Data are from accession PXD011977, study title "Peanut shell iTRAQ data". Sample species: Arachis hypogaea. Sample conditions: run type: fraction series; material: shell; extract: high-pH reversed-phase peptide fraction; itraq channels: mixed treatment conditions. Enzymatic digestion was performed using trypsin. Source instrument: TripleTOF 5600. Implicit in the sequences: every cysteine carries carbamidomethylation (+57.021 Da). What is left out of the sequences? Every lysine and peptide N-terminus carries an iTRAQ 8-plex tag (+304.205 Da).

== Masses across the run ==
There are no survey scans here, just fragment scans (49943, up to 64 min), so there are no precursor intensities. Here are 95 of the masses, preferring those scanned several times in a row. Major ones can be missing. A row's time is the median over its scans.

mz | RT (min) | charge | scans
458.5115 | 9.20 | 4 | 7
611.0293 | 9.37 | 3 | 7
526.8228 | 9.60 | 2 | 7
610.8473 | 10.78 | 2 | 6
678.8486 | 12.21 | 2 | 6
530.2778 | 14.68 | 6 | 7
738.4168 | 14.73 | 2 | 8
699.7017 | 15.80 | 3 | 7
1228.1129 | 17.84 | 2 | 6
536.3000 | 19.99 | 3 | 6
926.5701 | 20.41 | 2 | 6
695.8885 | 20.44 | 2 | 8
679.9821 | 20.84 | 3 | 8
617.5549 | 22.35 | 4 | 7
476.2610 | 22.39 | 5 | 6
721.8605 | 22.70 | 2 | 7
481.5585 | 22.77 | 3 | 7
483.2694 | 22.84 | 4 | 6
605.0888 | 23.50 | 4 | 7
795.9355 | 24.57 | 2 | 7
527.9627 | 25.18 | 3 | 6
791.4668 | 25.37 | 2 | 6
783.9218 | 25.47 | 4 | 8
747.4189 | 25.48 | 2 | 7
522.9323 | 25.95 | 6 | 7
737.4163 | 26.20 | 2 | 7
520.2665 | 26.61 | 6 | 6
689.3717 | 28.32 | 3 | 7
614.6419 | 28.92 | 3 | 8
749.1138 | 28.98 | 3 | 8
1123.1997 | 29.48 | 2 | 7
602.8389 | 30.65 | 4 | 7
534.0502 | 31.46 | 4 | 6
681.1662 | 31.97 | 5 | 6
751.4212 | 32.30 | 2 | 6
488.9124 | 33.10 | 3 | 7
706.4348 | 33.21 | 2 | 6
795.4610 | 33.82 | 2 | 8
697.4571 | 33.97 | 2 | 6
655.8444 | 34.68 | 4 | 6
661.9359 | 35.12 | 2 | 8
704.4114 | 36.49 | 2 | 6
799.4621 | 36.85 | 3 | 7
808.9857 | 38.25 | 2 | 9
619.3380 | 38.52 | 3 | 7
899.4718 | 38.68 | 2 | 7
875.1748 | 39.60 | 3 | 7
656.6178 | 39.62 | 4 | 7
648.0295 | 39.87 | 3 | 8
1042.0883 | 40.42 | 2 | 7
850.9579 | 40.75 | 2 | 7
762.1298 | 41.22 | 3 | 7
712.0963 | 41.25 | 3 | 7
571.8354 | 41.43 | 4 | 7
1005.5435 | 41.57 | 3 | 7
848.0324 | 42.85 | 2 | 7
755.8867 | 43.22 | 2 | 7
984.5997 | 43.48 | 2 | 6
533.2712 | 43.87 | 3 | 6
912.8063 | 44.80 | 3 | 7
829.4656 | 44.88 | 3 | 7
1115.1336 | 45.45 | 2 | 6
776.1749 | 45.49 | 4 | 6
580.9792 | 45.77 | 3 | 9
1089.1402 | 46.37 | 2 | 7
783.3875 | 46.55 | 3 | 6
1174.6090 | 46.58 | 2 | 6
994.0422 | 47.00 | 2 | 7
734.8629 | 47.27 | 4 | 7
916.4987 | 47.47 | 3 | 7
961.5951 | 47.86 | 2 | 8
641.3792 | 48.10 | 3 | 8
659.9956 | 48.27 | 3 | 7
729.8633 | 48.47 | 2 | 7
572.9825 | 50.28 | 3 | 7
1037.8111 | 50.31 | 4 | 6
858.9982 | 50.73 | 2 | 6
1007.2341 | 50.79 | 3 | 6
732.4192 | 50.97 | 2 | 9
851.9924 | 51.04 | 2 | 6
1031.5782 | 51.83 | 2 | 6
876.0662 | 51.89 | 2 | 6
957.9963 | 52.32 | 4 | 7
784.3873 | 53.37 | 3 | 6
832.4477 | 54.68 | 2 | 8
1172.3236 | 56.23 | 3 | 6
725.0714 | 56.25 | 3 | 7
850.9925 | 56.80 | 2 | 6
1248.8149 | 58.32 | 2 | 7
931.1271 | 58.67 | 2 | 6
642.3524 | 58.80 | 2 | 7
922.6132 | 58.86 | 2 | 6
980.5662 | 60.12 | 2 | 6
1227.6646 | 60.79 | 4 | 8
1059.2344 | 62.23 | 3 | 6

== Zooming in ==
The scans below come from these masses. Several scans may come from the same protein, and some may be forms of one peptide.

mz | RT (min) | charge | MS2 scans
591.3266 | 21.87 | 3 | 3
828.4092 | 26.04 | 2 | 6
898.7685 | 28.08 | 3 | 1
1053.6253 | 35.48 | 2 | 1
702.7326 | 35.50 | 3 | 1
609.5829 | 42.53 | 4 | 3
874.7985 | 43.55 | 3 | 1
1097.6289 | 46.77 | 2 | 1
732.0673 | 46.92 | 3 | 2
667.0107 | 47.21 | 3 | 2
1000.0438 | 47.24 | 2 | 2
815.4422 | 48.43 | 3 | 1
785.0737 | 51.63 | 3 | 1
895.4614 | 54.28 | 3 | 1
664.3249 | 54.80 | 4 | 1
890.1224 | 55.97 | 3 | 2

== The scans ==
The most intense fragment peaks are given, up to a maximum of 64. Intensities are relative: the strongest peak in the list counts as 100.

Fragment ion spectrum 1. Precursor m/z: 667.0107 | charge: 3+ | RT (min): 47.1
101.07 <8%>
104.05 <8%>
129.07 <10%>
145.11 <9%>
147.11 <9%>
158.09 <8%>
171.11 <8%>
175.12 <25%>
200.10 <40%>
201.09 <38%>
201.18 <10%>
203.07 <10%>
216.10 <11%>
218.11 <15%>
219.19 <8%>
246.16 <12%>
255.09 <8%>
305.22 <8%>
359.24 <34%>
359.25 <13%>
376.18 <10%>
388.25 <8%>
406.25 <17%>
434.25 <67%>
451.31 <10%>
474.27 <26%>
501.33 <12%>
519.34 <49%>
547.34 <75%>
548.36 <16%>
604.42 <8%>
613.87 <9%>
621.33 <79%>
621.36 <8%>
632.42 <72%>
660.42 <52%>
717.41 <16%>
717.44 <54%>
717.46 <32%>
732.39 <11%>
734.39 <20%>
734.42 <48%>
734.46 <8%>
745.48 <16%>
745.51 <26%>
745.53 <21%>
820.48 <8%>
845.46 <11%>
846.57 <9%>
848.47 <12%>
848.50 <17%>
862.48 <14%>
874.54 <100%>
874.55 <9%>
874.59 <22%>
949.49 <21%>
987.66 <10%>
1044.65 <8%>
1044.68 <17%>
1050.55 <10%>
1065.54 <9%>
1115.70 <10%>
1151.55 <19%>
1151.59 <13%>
Peptide call: ELLGMSDSQLFDIAR, 99%
Source protein: RNA helicase (Ahy_A02g004964, A0A445E5A4)
Assigned peaks: 101.07 is Imm-Q, 104.05 is Imm-M, 158.09 is y1-NH3, 171.11 is int. LG, 175.12 is y1, 216.10 is int. SQ, 246.16 is y2, 359.24 is y3, 376.18 is int. LFD, 406.25 is a1, 434.25 is b1, 474.27 is y4, 519.34 is a2, 547.34 is b2, 621.33 is y5, 632.42 is a3, 660.42 is b3, 717.44 is b4, 734.42 is y6, 845.46 is y7-NH3, 862.48 is y7, 1050.55 is b7, 1151.55 is y10
Probably co-isolated: TLLLELGAQA/2 at m/z 666.90, with 218.11 is y2, 745.51 is b4, 874.55 is b5, 1044.65 is b7, 1115.70 is b8

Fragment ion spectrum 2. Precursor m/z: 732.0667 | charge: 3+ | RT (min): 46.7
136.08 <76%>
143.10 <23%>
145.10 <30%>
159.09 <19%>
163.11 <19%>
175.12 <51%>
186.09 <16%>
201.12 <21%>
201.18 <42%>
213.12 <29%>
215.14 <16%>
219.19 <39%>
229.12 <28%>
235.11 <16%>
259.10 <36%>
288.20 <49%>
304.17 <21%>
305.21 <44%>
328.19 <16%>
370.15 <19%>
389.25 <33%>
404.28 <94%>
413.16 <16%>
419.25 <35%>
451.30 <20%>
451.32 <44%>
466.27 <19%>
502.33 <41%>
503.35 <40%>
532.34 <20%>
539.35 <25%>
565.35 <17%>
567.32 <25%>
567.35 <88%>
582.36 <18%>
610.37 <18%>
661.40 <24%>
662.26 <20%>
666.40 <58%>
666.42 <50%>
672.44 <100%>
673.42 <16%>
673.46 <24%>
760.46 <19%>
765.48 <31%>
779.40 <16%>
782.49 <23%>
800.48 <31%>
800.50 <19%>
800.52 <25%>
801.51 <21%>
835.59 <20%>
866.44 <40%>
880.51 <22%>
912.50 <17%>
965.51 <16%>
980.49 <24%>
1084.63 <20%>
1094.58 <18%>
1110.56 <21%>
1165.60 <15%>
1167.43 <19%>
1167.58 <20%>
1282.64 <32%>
Peptide call: VYVVDDDGNLQGLITLR, 99%
Source protein: CBS domain-containing protein (Ahy_B01g054285, A0A445ATP7)
Assigned peaks: 136.08 is Imm-Y, 175.12 is y1, 288.20 is y2, 305.21 is whole tag, 389.25 is y3, 404.28 is b1, 502.33 is y4, 539.35 is a2, 567.35 is b2, 672.44 is y6, 765.48 is b4, 782.49 is y7-H2O, 800.50 is y7, 880.51 is b5, 1084.63 is y10, 1110.56 is b7, 1167.58 is b8

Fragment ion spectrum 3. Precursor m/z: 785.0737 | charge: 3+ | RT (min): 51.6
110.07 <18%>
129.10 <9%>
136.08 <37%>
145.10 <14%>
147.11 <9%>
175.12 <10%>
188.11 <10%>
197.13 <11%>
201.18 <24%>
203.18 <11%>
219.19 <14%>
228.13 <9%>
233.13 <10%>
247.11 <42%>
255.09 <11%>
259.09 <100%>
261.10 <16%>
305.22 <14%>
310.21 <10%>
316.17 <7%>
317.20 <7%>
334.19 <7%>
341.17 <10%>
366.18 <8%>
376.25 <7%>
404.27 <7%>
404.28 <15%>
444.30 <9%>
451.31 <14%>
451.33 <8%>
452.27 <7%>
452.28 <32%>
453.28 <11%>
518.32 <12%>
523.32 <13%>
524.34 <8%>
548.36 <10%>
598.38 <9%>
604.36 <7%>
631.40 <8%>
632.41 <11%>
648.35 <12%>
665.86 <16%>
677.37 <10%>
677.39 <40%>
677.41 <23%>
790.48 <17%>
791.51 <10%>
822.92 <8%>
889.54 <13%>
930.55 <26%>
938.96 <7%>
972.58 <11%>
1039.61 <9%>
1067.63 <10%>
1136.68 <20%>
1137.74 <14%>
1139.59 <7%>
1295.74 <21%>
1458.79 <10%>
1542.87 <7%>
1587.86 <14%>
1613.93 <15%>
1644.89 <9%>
Peptide call: VNLIGEHIDYEGYSVLPM, 99%
Source protein: Galactokinase (Ahy_B01g055503, A0A445AWB8)
Assigned peaks: 110.07 is Imm-H, 136.08 is Imm-Y, 247.11 is y2, 310.21 is int. VLP, 404.28 is b1, 518.32 is b2, 631.40 is b3, 648.35 is b9²⁺, 822.92 is b12²⁺, 930.55 is b6, 938.96 is b14-H2O²⁺, 1039.61 is a7, 1067.63 is b7, 1295.74 is b9, 1458.79 is b10, 1587.86 is b11

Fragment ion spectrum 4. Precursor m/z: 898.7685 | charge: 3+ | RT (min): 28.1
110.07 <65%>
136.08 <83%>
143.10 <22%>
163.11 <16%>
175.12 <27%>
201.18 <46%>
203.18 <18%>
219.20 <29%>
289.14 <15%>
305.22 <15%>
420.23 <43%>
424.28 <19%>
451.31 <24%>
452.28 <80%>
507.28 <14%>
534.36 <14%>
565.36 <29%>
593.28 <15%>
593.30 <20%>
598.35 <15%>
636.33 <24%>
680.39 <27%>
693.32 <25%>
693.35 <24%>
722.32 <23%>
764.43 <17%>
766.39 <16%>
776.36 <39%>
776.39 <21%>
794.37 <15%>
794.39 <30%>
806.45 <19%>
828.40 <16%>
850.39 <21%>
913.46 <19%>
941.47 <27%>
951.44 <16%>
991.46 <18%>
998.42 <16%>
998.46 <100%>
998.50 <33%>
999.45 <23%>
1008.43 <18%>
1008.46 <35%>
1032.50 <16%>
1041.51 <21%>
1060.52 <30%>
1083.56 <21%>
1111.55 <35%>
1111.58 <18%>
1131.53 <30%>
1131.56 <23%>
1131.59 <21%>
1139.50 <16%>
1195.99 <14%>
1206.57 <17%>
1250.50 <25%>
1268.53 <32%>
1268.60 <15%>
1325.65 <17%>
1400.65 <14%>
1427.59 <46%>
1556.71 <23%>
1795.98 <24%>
Peptide call: DSEGTFGIVDYTNYDDM(ox)K, 99%
Source protein: RRM domain-containing protein (Ahy_B10g103849, A0A444X486)
Assigned peaks: 136.08 is Imm-Y, 420.23 is b1, 451.31 is y1, 507.28 is b2, 534.36 is y2-CH4SO, 598.35 is y2, 636.33 is b3, 776.36 is b5-H2O, 794.39 is b5, 828.40 is y4, 941.47 is b6, 991.46 is y5, 998.46 is b7, 1041.51 is y6-CH4SO, 1083.56 is a8, 1111.55 is b8, 1206.57 is y7, 1325.65 is b10

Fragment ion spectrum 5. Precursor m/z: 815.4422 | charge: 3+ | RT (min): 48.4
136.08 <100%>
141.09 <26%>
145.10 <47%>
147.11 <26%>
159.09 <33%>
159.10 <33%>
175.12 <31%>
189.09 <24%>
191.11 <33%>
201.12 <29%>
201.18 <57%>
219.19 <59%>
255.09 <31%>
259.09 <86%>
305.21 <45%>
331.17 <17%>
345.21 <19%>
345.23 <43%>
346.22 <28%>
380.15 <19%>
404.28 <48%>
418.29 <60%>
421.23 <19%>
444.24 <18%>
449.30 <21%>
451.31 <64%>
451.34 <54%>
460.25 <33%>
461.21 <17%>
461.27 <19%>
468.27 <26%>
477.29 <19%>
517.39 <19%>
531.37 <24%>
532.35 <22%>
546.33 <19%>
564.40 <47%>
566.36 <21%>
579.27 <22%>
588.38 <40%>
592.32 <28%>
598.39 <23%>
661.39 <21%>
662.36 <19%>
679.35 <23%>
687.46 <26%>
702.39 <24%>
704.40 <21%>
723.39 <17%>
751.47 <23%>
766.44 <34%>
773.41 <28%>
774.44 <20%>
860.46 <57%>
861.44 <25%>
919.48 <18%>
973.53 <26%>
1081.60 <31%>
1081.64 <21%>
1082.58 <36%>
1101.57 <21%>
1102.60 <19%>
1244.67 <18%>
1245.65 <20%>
Peptide call: LIGYNTDYVGAISAIEDGLR, 99%
Source protein: Uncharacterized protein (Ahy_A03g011677, A0A445DRF1)
Assigned peaks: 136.08 is Imm-Y, 305.21 is whole tag, 418.29 is b1, 460.25 is y4, 531.37 is b2, 592.32 is y12-NH3²⁺, 702.39 is y6, 751.47 is b4, 773.41 is y7, 860.46 is y8, 973.53 is y9, 1081.60 is b7, 1101.57 is y11, 1244.67 is b8

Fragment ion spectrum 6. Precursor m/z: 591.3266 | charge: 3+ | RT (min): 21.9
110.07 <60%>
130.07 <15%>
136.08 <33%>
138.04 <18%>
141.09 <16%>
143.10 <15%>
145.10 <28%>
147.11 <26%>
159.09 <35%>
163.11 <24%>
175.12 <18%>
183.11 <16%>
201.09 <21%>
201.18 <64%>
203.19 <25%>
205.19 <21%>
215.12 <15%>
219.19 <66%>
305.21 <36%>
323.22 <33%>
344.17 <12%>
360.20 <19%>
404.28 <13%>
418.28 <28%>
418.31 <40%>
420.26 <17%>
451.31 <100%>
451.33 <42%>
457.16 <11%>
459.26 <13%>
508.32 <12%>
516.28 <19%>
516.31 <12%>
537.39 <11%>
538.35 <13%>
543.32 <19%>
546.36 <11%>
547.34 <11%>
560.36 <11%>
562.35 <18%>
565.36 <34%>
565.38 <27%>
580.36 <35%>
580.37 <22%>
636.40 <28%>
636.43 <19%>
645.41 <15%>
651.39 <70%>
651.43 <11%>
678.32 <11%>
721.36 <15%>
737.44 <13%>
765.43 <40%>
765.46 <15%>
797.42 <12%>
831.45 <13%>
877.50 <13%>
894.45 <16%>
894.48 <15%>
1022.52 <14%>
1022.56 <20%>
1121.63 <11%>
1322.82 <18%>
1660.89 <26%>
Peptide call: LFAEEQVAEK, 99%
Source protein: V-type proton ATPase subunit D (Ahy_A09g046701, A0A445BQK6)
Assigned peaks: 305.21 is whole tag, 451.31 is y1, 547.34 is b2-H2O, 562.35 is y2-H2O, 565.36 is b2, 580.36 is y2, 636.40 is b3, 651.39 is y3, 737.44 is a4, 765.43 is b4, 894.48 is b5, 1022.56 is b6, 1121.63 is b7

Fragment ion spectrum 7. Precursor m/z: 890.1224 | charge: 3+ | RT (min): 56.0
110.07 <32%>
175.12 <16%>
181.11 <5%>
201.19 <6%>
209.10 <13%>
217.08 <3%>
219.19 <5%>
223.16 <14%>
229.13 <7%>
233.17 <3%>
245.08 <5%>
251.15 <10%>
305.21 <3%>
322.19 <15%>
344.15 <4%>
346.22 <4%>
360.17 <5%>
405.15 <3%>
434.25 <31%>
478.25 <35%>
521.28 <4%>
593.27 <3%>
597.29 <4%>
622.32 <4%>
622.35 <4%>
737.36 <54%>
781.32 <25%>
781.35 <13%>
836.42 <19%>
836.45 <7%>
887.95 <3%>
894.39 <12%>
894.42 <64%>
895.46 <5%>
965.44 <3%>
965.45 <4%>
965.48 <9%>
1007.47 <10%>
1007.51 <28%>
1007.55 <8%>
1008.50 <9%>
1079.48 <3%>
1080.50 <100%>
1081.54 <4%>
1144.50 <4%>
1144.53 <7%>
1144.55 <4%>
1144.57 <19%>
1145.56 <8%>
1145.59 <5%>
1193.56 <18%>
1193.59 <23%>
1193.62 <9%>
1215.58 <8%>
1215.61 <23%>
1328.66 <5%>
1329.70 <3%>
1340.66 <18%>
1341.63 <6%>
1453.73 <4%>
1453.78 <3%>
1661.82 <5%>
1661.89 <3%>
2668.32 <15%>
Peptide call: ESTDVEDLFIAHIIGMDTMAR, 99%
Source protein: a variant or close relative of Xylose isomerase (Ahy_A03g013065, A0A445DUP5)
Assigned peaks: 110.07 is Imm-H, 175.12 is y1, 181.11 is int. AH-CO, 209.10 is int. AH, 217.08 is int. TD, 223.16 is int. HI-CO, 229.13 is y2-NH3, 251.15 is int. HI, 305.21 is whole tag, 322.19 is int. IAH, 344.15 is int. DVE, 360.17 is y3-NH3, 434.25 is b1, 478.25 is y4, 521.28 is b2, 593.27 is y5, 622.35 is b3, 737.36 is b4, 781.35 is y7, 836.42 is b5, 887.95 is b13²⁺, 894.42 is y8, 965.48 is b6, 1007.51 is y9, 1080.50 is b7, 1144.57 is y10, 1193.59 is b8, 1215.61 is y11, 1328.66 is y12, 1340.66 is b9, 1453.73 is b10, 1661.82 is b12, 2668.32 is precursor

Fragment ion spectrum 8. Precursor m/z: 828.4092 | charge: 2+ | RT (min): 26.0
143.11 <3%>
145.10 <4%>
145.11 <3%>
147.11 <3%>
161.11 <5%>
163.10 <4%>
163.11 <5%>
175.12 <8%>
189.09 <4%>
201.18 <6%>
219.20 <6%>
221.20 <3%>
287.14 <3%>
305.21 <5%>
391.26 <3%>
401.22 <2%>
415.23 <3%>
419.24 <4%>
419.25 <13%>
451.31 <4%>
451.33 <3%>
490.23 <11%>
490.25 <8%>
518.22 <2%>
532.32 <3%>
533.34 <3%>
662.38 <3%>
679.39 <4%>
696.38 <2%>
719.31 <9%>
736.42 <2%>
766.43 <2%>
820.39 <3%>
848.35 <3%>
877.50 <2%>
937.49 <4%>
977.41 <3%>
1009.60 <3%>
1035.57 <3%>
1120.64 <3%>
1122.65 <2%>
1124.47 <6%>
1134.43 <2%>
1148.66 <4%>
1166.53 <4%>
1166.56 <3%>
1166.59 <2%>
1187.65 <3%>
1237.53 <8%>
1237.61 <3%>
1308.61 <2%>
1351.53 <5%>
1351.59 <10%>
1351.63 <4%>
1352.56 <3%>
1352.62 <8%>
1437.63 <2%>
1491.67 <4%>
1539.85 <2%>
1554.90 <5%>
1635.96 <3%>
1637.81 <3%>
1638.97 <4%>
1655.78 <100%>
Peptide call: NLFEEGGDWER, 99%
Source protein: 26S proteasome regulatory subunit RPN7 (Ahy_B01g054157, A0A445ATF2)
Assigned peaks: 175.12 is y1, 287.14 is y2-NH3, 391.26 is a1, 419.25 is b1, 662.38 is b3-NH3, 719.31 is y6, 848.35 is y7, 937.49 is b5, 977.41 is y8, 1124.47 is y9, 1166.56 is b8, 1237.53 is y10, 1352.62 is b9

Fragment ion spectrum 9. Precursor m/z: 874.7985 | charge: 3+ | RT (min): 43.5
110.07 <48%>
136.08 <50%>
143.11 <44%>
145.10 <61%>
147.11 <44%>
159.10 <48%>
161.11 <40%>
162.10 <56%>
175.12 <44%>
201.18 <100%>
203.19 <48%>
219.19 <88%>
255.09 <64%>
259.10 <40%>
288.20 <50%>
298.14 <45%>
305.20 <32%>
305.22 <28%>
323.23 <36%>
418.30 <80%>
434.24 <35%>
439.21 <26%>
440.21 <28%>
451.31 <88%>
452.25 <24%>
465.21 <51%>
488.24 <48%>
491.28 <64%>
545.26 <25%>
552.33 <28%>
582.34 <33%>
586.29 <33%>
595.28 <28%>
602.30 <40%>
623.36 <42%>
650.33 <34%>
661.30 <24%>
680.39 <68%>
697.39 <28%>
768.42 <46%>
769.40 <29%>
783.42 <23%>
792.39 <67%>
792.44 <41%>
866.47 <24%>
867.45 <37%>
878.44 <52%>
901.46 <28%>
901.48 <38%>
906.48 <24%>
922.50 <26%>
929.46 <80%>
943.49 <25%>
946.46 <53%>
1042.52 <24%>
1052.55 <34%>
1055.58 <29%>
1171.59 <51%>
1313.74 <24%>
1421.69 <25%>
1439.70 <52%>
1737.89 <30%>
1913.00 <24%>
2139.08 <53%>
Peptide call: WWDHLEQGTLGQVADMK, 99%
Source protein: isopentenyl-diphosphate Delta-isomerase (Ahy_B04g073671, A0A444ZR15)
Assigned peaks: 110.07 is Imm-H, 434.24 is y5²⁺, 451.31 is y1, 491.28 is b1, 586.29 is b6²⁺, 650.33 is b7²⁺, 697.39 is y3, 768.42 is y4, 792.39 is b3, 878.44 is b12²⁺, 901.46 is a4, 929.46 is b4, 1042.52 is b5, 1052.55 is y7, 1171.59 is b6, 1439.70 is b9-H2O, 1737.89 is b12-H2O

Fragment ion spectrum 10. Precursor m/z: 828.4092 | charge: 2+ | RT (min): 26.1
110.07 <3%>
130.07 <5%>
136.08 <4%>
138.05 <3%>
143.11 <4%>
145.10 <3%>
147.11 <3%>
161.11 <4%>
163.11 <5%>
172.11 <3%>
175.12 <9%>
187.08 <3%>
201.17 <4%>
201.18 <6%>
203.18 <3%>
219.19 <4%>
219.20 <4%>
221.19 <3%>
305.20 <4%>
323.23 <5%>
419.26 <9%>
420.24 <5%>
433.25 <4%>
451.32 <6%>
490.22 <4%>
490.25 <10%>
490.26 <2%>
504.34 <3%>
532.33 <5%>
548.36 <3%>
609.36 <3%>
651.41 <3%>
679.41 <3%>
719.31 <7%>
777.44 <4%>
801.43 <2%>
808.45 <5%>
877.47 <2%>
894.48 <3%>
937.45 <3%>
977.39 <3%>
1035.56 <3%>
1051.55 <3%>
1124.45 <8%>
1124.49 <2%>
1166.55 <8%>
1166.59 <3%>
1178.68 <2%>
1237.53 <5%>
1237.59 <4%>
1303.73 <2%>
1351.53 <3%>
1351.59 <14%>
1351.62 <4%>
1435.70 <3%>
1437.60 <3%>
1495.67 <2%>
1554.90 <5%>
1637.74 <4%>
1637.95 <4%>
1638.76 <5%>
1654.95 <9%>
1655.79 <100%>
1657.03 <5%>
The same precursor as scan 8 and at about the same time. Recurring here: scan 8's b1, b8, y1, y6, y8, y9 and y10.
Peptide call: NLFEEGGDWER, 99%
Source protein: 26S proteasome regulatory subunit RPN7 (Ahy_B01g054157, A0A445ATF2)
Assigned peaks: 175.12 is y1, 419.26 is b1, 490.25 is y3, 504.34 is a2, 651.41 is a3, 679.41 is b3, 719.31 is y6, 808.45 is b4, 977.39 is y8, 1051.55 is b7, 1124.45 is y9, 1166.55 is b8, 1237.53 is y10

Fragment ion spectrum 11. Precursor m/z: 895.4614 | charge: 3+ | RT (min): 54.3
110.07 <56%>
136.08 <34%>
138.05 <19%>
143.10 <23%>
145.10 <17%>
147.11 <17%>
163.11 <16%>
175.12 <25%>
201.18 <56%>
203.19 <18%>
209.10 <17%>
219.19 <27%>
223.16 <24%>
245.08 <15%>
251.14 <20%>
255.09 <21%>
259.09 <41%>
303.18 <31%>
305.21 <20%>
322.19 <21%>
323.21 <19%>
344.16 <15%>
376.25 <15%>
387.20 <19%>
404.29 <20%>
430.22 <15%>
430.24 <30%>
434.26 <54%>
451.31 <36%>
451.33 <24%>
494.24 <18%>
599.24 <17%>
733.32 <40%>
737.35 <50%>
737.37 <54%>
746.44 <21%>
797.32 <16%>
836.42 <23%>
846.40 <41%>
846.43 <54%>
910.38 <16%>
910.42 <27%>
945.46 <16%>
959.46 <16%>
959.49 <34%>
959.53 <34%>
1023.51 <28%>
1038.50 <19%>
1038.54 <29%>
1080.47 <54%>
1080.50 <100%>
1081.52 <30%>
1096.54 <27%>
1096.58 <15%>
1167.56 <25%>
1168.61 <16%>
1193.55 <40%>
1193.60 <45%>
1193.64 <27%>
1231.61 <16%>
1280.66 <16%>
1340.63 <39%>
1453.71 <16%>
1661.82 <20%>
Against scan 7, this peptide measures about 16.02 Da heavier. Shared peaks include that scan's b4, b5, b7, b8, b9, b10, b12 and y1. Moved by the same mass: scan 7's y9 to 1023.51, y11 to 1231.61.
Peptide call: ESTDVEDLFIAHIIGMDTM(ox)AR, 95%
Source protein: a variant or close relative of Xylose isomerase (Ahy_A03g013065, A0A445DUP5)
Assigned peaks: 110.07 is Imm-H, 175.12 is y1, 305.21 is whole tag, 430.24 is y4-CH4SO, 434.26 is b1, 494.24 is y4, 737.37 is b4, 797.32 is y7, 836.42 is b5, 910.42 is y8, 1023.51 is y9, 1038.54 is b16²⁺, 1080.50 is b7, 1193.60 is b8, 1231.61 is y11, 1340.63 is b9, 1453.71 is b10, 1661.82 is b12

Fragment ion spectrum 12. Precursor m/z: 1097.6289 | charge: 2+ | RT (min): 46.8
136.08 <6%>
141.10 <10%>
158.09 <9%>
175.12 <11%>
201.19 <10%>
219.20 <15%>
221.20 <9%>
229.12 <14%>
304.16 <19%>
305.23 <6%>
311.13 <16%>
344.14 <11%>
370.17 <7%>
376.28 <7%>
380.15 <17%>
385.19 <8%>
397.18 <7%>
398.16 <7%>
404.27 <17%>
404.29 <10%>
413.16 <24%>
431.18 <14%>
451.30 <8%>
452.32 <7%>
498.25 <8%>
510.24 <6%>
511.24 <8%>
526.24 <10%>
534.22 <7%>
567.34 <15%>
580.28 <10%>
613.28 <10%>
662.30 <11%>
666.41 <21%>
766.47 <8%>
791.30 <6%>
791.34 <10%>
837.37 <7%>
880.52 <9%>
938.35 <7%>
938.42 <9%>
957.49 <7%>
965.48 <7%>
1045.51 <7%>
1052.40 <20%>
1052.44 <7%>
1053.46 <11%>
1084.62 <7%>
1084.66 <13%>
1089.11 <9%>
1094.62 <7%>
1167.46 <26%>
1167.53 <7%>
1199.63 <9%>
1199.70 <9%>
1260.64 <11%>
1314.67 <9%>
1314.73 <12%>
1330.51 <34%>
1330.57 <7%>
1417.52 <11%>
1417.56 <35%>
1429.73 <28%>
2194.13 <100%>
The same neutral mass as scan 2, at another charge and at about the same time. The peaks in common include that scan's b2, b5 and y1.
Peptide call: VYVVDDDGNLQGLITLR, 90%
Source protein: CBS domain-containing protein (Ahy_B01g054285, A0A445ATP7)
Assigned peaks: 136.08 is Imm-Y, 175.12 is y1, 567.34 is b2, 666.41 is b3, 880.52 is b5, 1084.66 is y10, 1089.11 is precursor-NH3²⁺, 1199.70 is y11, 1429.73 is y13

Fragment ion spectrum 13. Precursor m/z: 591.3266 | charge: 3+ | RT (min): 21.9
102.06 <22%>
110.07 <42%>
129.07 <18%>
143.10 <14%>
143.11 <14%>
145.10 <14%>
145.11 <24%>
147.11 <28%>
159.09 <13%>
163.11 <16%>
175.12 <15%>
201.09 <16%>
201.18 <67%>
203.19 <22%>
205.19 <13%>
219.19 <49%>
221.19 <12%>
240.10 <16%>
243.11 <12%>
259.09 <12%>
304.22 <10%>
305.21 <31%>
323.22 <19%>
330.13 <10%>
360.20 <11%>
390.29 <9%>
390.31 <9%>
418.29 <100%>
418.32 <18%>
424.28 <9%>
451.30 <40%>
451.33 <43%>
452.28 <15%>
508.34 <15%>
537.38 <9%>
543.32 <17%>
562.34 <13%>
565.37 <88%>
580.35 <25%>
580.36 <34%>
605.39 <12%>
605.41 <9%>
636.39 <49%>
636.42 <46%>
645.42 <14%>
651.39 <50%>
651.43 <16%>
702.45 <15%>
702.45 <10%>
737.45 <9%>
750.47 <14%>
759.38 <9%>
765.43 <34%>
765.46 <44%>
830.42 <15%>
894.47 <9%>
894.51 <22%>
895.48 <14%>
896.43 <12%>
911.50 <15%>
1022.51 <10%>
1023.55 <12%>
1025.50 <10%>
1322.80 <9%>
The same precursor as scan 6 and at about the same time. Shared peaks include that scan's b2, b3, b4, y2 and y3.
Peptide call: LFAEEQVAEK, 99%
Source protein: V-type proton ATPase subunit D (Ahy_A09g046701, A0A445BQK6)
Assigned peaks: 102.06 is Imm-E, 305.21 is whole tag, 330.13 is int. AEE, 390.31 is a1, 418.29 is b1, 451.33 is y1, 562.34 is y2-H2O, 565.37 is b2, 580.36 is y2, 636.39 is b3, 651.39 is y3, 737.45 is a4, 750.47 is y4, 765.43 is b4

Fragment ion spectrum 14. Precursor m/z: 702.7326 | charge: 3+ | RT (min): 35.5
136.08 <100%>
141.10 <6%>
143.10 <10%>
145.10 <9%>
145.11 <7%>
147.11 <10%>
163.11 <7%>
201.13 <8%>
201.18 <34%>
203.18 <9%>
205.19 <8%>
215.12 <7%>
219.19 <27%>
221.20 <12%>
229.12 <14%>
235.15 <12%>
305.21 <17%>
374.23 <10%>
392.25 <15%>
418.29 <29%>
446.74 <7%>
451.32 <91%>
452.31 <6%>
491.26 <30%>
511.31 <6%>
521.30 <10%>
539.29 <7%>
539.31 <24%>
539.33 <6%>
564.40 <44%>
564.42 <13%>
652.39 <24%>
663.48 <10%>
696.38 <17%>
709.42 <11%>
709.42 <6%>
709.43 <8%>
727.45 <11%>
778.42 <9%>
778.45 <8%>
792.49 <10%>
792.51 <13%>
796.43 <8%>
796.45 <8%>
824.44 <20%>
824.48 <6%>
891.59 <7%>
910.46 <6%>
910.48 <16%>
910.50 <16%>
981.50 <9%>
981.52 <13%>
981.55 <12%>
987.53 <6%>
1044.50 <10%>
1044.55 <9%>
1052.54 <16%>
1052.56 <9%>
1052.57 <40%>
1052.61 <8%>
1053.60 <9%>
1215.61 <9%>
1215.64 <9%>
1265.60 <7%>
Peptide call: SFLGSNAAYVEVLK, 99%
Source protein: Galactokinase (Ahy_B01g055503, A0A445AWB8)
Assigned peaks: 136.08 is Imm-Y, 392.25 is b1, 451.32 is y1, 521.30 is b2-H2O, 539.31 is b2, 564.40 is y2, 652.39 is b3, 663.48 is y3, 709.42 is b4, 778.45 is b5-H2O, 792.51 is y4, 796.45 is b5, 891.59 is y5, 910.50 is b6, 981.52 is b7, 1052.57 is b8, 1215.64 is b9

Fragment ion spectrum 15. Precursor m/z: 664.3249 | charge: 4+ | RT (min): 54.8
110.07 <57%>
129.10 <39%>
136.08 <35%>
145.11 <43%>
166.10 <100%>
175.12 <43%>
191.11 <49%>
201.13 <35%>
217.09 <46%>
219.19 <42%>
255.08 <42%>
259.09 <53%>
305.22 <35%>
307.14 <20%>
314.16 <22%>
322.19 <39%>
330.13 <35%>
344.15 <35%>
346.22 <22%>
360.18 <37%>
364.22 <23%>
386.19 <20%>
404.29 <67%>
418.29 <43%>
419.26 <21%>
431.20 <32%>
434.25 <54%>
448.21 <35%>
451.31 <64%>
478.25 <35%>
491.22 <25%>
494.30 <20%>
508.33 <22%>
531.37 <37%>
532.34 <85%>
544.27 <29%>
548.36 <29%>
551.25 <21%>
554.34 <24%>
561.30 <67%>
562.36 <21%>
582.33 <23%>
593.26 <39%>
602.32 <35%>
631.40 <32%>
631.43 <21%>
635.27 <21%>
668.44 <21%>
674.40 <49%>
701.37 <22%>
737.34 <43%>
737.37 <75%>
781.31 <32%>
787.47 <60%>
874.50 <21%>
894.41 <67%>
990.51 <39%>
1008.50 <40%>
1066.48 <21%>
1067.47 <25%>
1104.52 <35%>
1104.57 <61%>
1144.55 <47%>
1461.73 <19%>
Peptide call: ESTDVDDLFIAHIIGMDTMAR, 90%
Source protein: Xylose isomerase (Ahy_A03g013065, A0A445DUP5)
Assigned peaks: 110.07 is Imm-H, 175.12 is y1, 434.25 is b1, 478.25 is y4, 593.26 is y5, 737.37 is b4, 894.41 is y8, 1066.48 is b7, 1144.55 is y10

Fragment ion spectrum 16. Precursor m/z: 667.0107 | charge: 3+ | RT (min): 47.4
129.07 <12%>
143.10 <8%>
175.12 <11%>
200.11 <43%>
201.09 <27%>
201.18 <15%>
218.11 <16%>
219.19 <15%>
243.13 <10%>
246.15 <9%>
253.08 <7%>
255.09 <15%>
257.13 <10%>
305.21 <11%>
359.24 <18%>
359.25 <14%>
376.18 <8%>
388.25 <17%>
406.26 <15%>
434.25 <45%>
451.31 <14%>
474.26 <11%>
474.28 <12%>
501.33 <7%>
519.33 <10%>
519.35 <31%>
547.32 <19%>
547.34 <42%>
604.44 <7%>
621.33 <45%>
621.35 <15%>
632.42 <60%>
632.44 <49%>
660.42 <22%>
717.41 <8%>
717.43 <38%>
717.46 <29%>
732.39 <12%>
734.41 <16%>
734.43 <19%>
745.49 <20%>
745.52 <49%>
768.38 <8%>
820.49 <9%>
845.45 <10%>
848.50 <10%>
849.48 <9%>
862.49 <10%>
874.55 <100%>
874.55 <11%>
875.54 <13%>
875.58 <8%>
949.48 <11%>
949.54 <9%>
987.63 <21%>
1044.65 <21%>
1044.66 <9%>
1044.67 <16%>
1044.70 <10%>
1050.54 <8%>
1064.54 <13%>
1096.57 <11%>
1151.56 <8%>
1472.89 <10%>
Same precursor as scan 1 and at about the same time. The peaks in common include scan 1's b7, y1, y2, y3, y5, y6, y7 and y10.
Peptide call: ELLGMSDSQLFDIAR, 99%
Source protein: RNA helicase (Ahy_A02g004964, A0A445E5A4)
Assigned peaks: 175.12 is y1, 246.15 is y2, 305.21 is whole tag, 359.24 is y3, 376.18 is int. LFD, 406.26 is a1, 434.25 is b1, 519.35 is a2, 547.34 is b2, 621.33 is y5, 632.44 is a3, 660.42 is b3, 717.41 is y6-NH3, 717.43 is b4, 734.41 is y6, 820.49 is a5, 845.45 is y7-NH3, 848.50 is b5, 862.49 is y7, 1050.54 is b7, 1064.54 is y9, 1151.56 is y10

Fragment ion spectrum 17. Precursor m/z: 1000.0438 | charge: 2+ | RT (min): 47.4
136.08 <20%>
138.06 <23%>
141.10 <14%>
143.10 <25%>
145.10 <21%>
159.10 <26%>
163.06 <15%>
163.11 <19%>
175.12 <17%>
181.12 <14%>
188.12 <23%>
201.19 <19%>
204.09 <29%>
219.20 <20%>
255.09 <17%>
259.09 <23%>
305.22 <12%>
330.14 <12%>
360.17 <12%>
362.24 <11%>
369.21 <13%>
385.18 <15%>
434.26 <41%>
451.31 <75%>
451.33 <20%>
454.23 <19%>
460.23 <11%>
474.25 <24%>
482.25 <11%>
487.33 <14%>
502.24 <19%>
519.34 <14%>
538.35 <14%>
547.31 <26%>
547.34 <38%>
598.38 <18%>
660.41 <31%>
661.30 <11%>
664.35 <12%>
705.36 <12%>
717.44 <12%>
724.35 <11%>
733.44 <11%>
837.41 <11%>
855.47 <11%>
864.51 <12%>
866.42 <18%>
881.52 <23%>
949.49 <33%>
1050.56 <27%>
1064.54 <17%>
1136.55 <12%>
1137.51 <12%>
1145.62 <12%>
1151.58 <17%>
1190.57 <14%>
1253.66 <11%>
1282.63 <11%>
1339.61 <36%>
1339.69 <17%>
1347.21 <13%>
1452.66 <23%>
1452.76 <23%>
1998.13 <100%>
Same neutral mass as scan 1, at another charge and at about the same time. Shared peaks include scan 1's b1, b2, b3, b4, b7 and y1.
Peptide call: ELLGMSDSQLFDIAR, 99%
Source protein: RNA helicase (Ahy_A02g004964, A0A445E5A4)
Assigned peaks: 175.12 is y1, 434.26 is b1, 519.34 is a2, 547.34 is b2, 660.41 is b3, 717.44 is b4, 949.49 is y8, 1050.56 is b7, 1064.54 is y9, 1151.58 is y10, 1282.63 is y11, 1339.61 is y12

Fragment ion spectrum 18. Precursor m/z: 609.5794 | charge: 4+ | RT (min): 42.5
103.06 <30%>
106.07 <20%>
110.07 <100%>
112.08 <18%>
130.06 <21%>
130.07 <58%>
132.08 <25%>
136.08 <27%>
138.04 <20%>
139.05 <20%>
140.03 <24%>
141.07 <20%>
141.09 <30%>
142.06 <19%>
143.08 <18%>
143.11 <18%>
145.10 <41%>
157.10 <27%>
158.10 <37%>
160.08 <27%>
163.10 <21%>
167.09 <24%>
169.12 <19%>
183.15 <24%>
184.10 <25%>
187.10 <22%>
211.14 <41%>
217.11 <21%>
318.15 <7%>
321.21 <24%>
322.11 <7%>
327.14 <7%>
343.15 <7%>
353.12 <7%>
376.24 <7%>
Peptide call: no reliable match

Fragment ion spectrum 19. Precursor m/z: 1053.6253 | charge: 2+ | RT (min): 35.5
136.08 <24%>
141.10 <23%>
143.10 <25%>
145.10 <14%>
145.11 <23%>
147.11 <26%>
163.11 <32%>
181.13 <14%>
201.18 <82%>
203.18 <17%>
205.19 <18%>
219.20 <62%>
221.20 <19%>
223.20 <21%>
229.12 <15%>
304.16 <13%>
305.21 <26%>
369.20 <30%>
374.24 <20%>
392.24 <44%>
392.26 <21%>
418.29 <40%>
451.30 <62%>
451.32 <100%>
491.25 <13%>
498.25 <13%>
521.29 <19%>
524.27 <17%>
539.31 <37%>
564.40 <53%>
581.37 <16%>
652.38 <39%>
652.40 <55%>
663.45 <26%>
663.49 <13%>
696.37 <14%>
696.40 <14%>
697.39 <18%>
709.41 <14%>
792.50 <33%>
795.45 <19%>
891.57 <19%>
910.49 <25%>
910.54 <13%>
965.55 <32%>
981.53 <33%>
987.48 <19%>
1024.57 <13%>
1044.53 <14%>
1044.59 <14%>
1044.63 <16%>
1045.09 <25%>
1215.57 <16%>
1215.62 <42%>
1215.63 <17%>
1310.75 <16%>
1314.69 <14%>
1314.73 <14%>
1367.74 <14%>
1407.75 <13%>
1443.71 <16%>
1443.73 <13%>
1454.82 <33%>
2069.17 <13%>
Same neutral mass as scan 14, in a different charge state and at about the same time. Shared peaks include scan 14's b4, b6, b7, b9, y1, y2, y4 and y5.
Peptide call: SFLGSNAAYVEVLK, 99%
Source protein: Galactokinase (Ahy_B01g055503, A0A445AWB8)
Assigned peaks: 136.08 is Imm-Y, 305.21 is whole tag, 392.24 is b1, 451.32 is y1, 521.29 is b2-H2O, 539.31 is b2, 564.40 is y2, 652.40 is b3, 663.45 is y3, 709.41 is b4, 792.50 is y4, 891.57 is y5, 910.49 is b6, 981.53 is b7, 1044.59 is precursor-H2O²⁺, 1045.09 is precursor-NH3²⁺, 1215.63 is b9, 1310.75 is y9, 1314.69 is b10, 1443.73 is b11, 1454.82 is y11

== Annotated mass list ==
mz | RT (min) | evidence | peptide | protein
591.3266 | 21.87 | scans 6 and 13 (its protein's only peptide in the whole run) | LFAEEQVAEK | V-type proton ATPase subunit D (A0A445BQK6) (rests on one peptide)
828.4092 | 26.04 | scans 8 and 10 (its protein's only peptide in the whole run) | NLFEEGGDWER | 26S proteasome regulatory subunit RPN7 (A0A445ATF2) (rests on one peptide)
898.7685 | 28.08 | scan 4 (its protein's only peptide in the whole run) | DSEGTFGIVDYTNYDDM(ox)K | RRM domain-containing protein (A0A444X486) (rests on one peptide)
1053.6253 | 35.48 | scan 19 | SFLGSNAAYVEVLK | Galactokinase (A0A445AWB8)
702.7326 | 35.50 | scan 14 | SFLGSNAAYVEVLK | Galactokinase (A0A445AWB8)
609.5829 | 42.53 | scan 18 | unknown | -
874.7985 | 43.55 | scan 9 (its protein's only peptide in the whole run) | WWDHLEQGTLGQVADMK | isopentenyl-diphosphate Delta-isomerase (A0A444ZR15) (rests on one peptide)
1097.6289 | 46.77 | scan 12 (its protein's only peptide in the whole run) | VYVVDDDGNLQGLITLR | CBS domain-containing protein (A0A445ATP7) (rests on one peptide)
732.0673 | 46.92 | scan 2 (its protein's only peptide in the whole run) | VYVVDDDGNLQGLITLR | CBS domain-containing protein (A0A445ATP7) (rests on one peptide)
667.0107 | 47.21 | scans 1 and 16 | ELLGMSDSQLFDIAR | RNA helicase (A0A445E5A4)
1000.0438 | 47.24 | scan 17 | ELLGMSDSQLFDIAR | RNA helicase (A0A445E5A4)
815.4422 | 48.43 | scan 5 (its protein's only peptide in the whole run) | LIGYNTDYVGAISAIEDGLR | Uncharacterized protein (A0A445DRF1) (rests on one peptide)
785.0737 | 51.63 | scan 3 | VNLIGEHIDYEGYSVLPM | Galactokinase (A0A445AWB8)
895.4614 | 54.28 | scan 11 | ESTDVEDLFIAHIIGMDTM(ox)AR | a variant or close relative of Xylose isomerase (A0A445DUP5)
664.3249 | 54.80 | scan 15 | ESTDVDDLFIAHIIGMDTMAR | Xylose isomerase (A0A445DUP5)
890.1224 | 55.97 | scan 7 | ESTDVEDLFIAHIIGMDTMAR | a variant or close relative of Xylose isomerase (A0A445DUP5)

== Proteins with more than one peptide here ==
- Scans 3, 14 and 19: 2 peptides of Galactokinase (Ahy_B01g055503, A0A445AWB8). These scans cover residues 57-74 and 342-355 of its 497 residues.
- Scans 7, 11 and 15: 2 peptides of Xylose isomerase (Ahy_A03g013065, A0A445DUP5) or of its close relatives.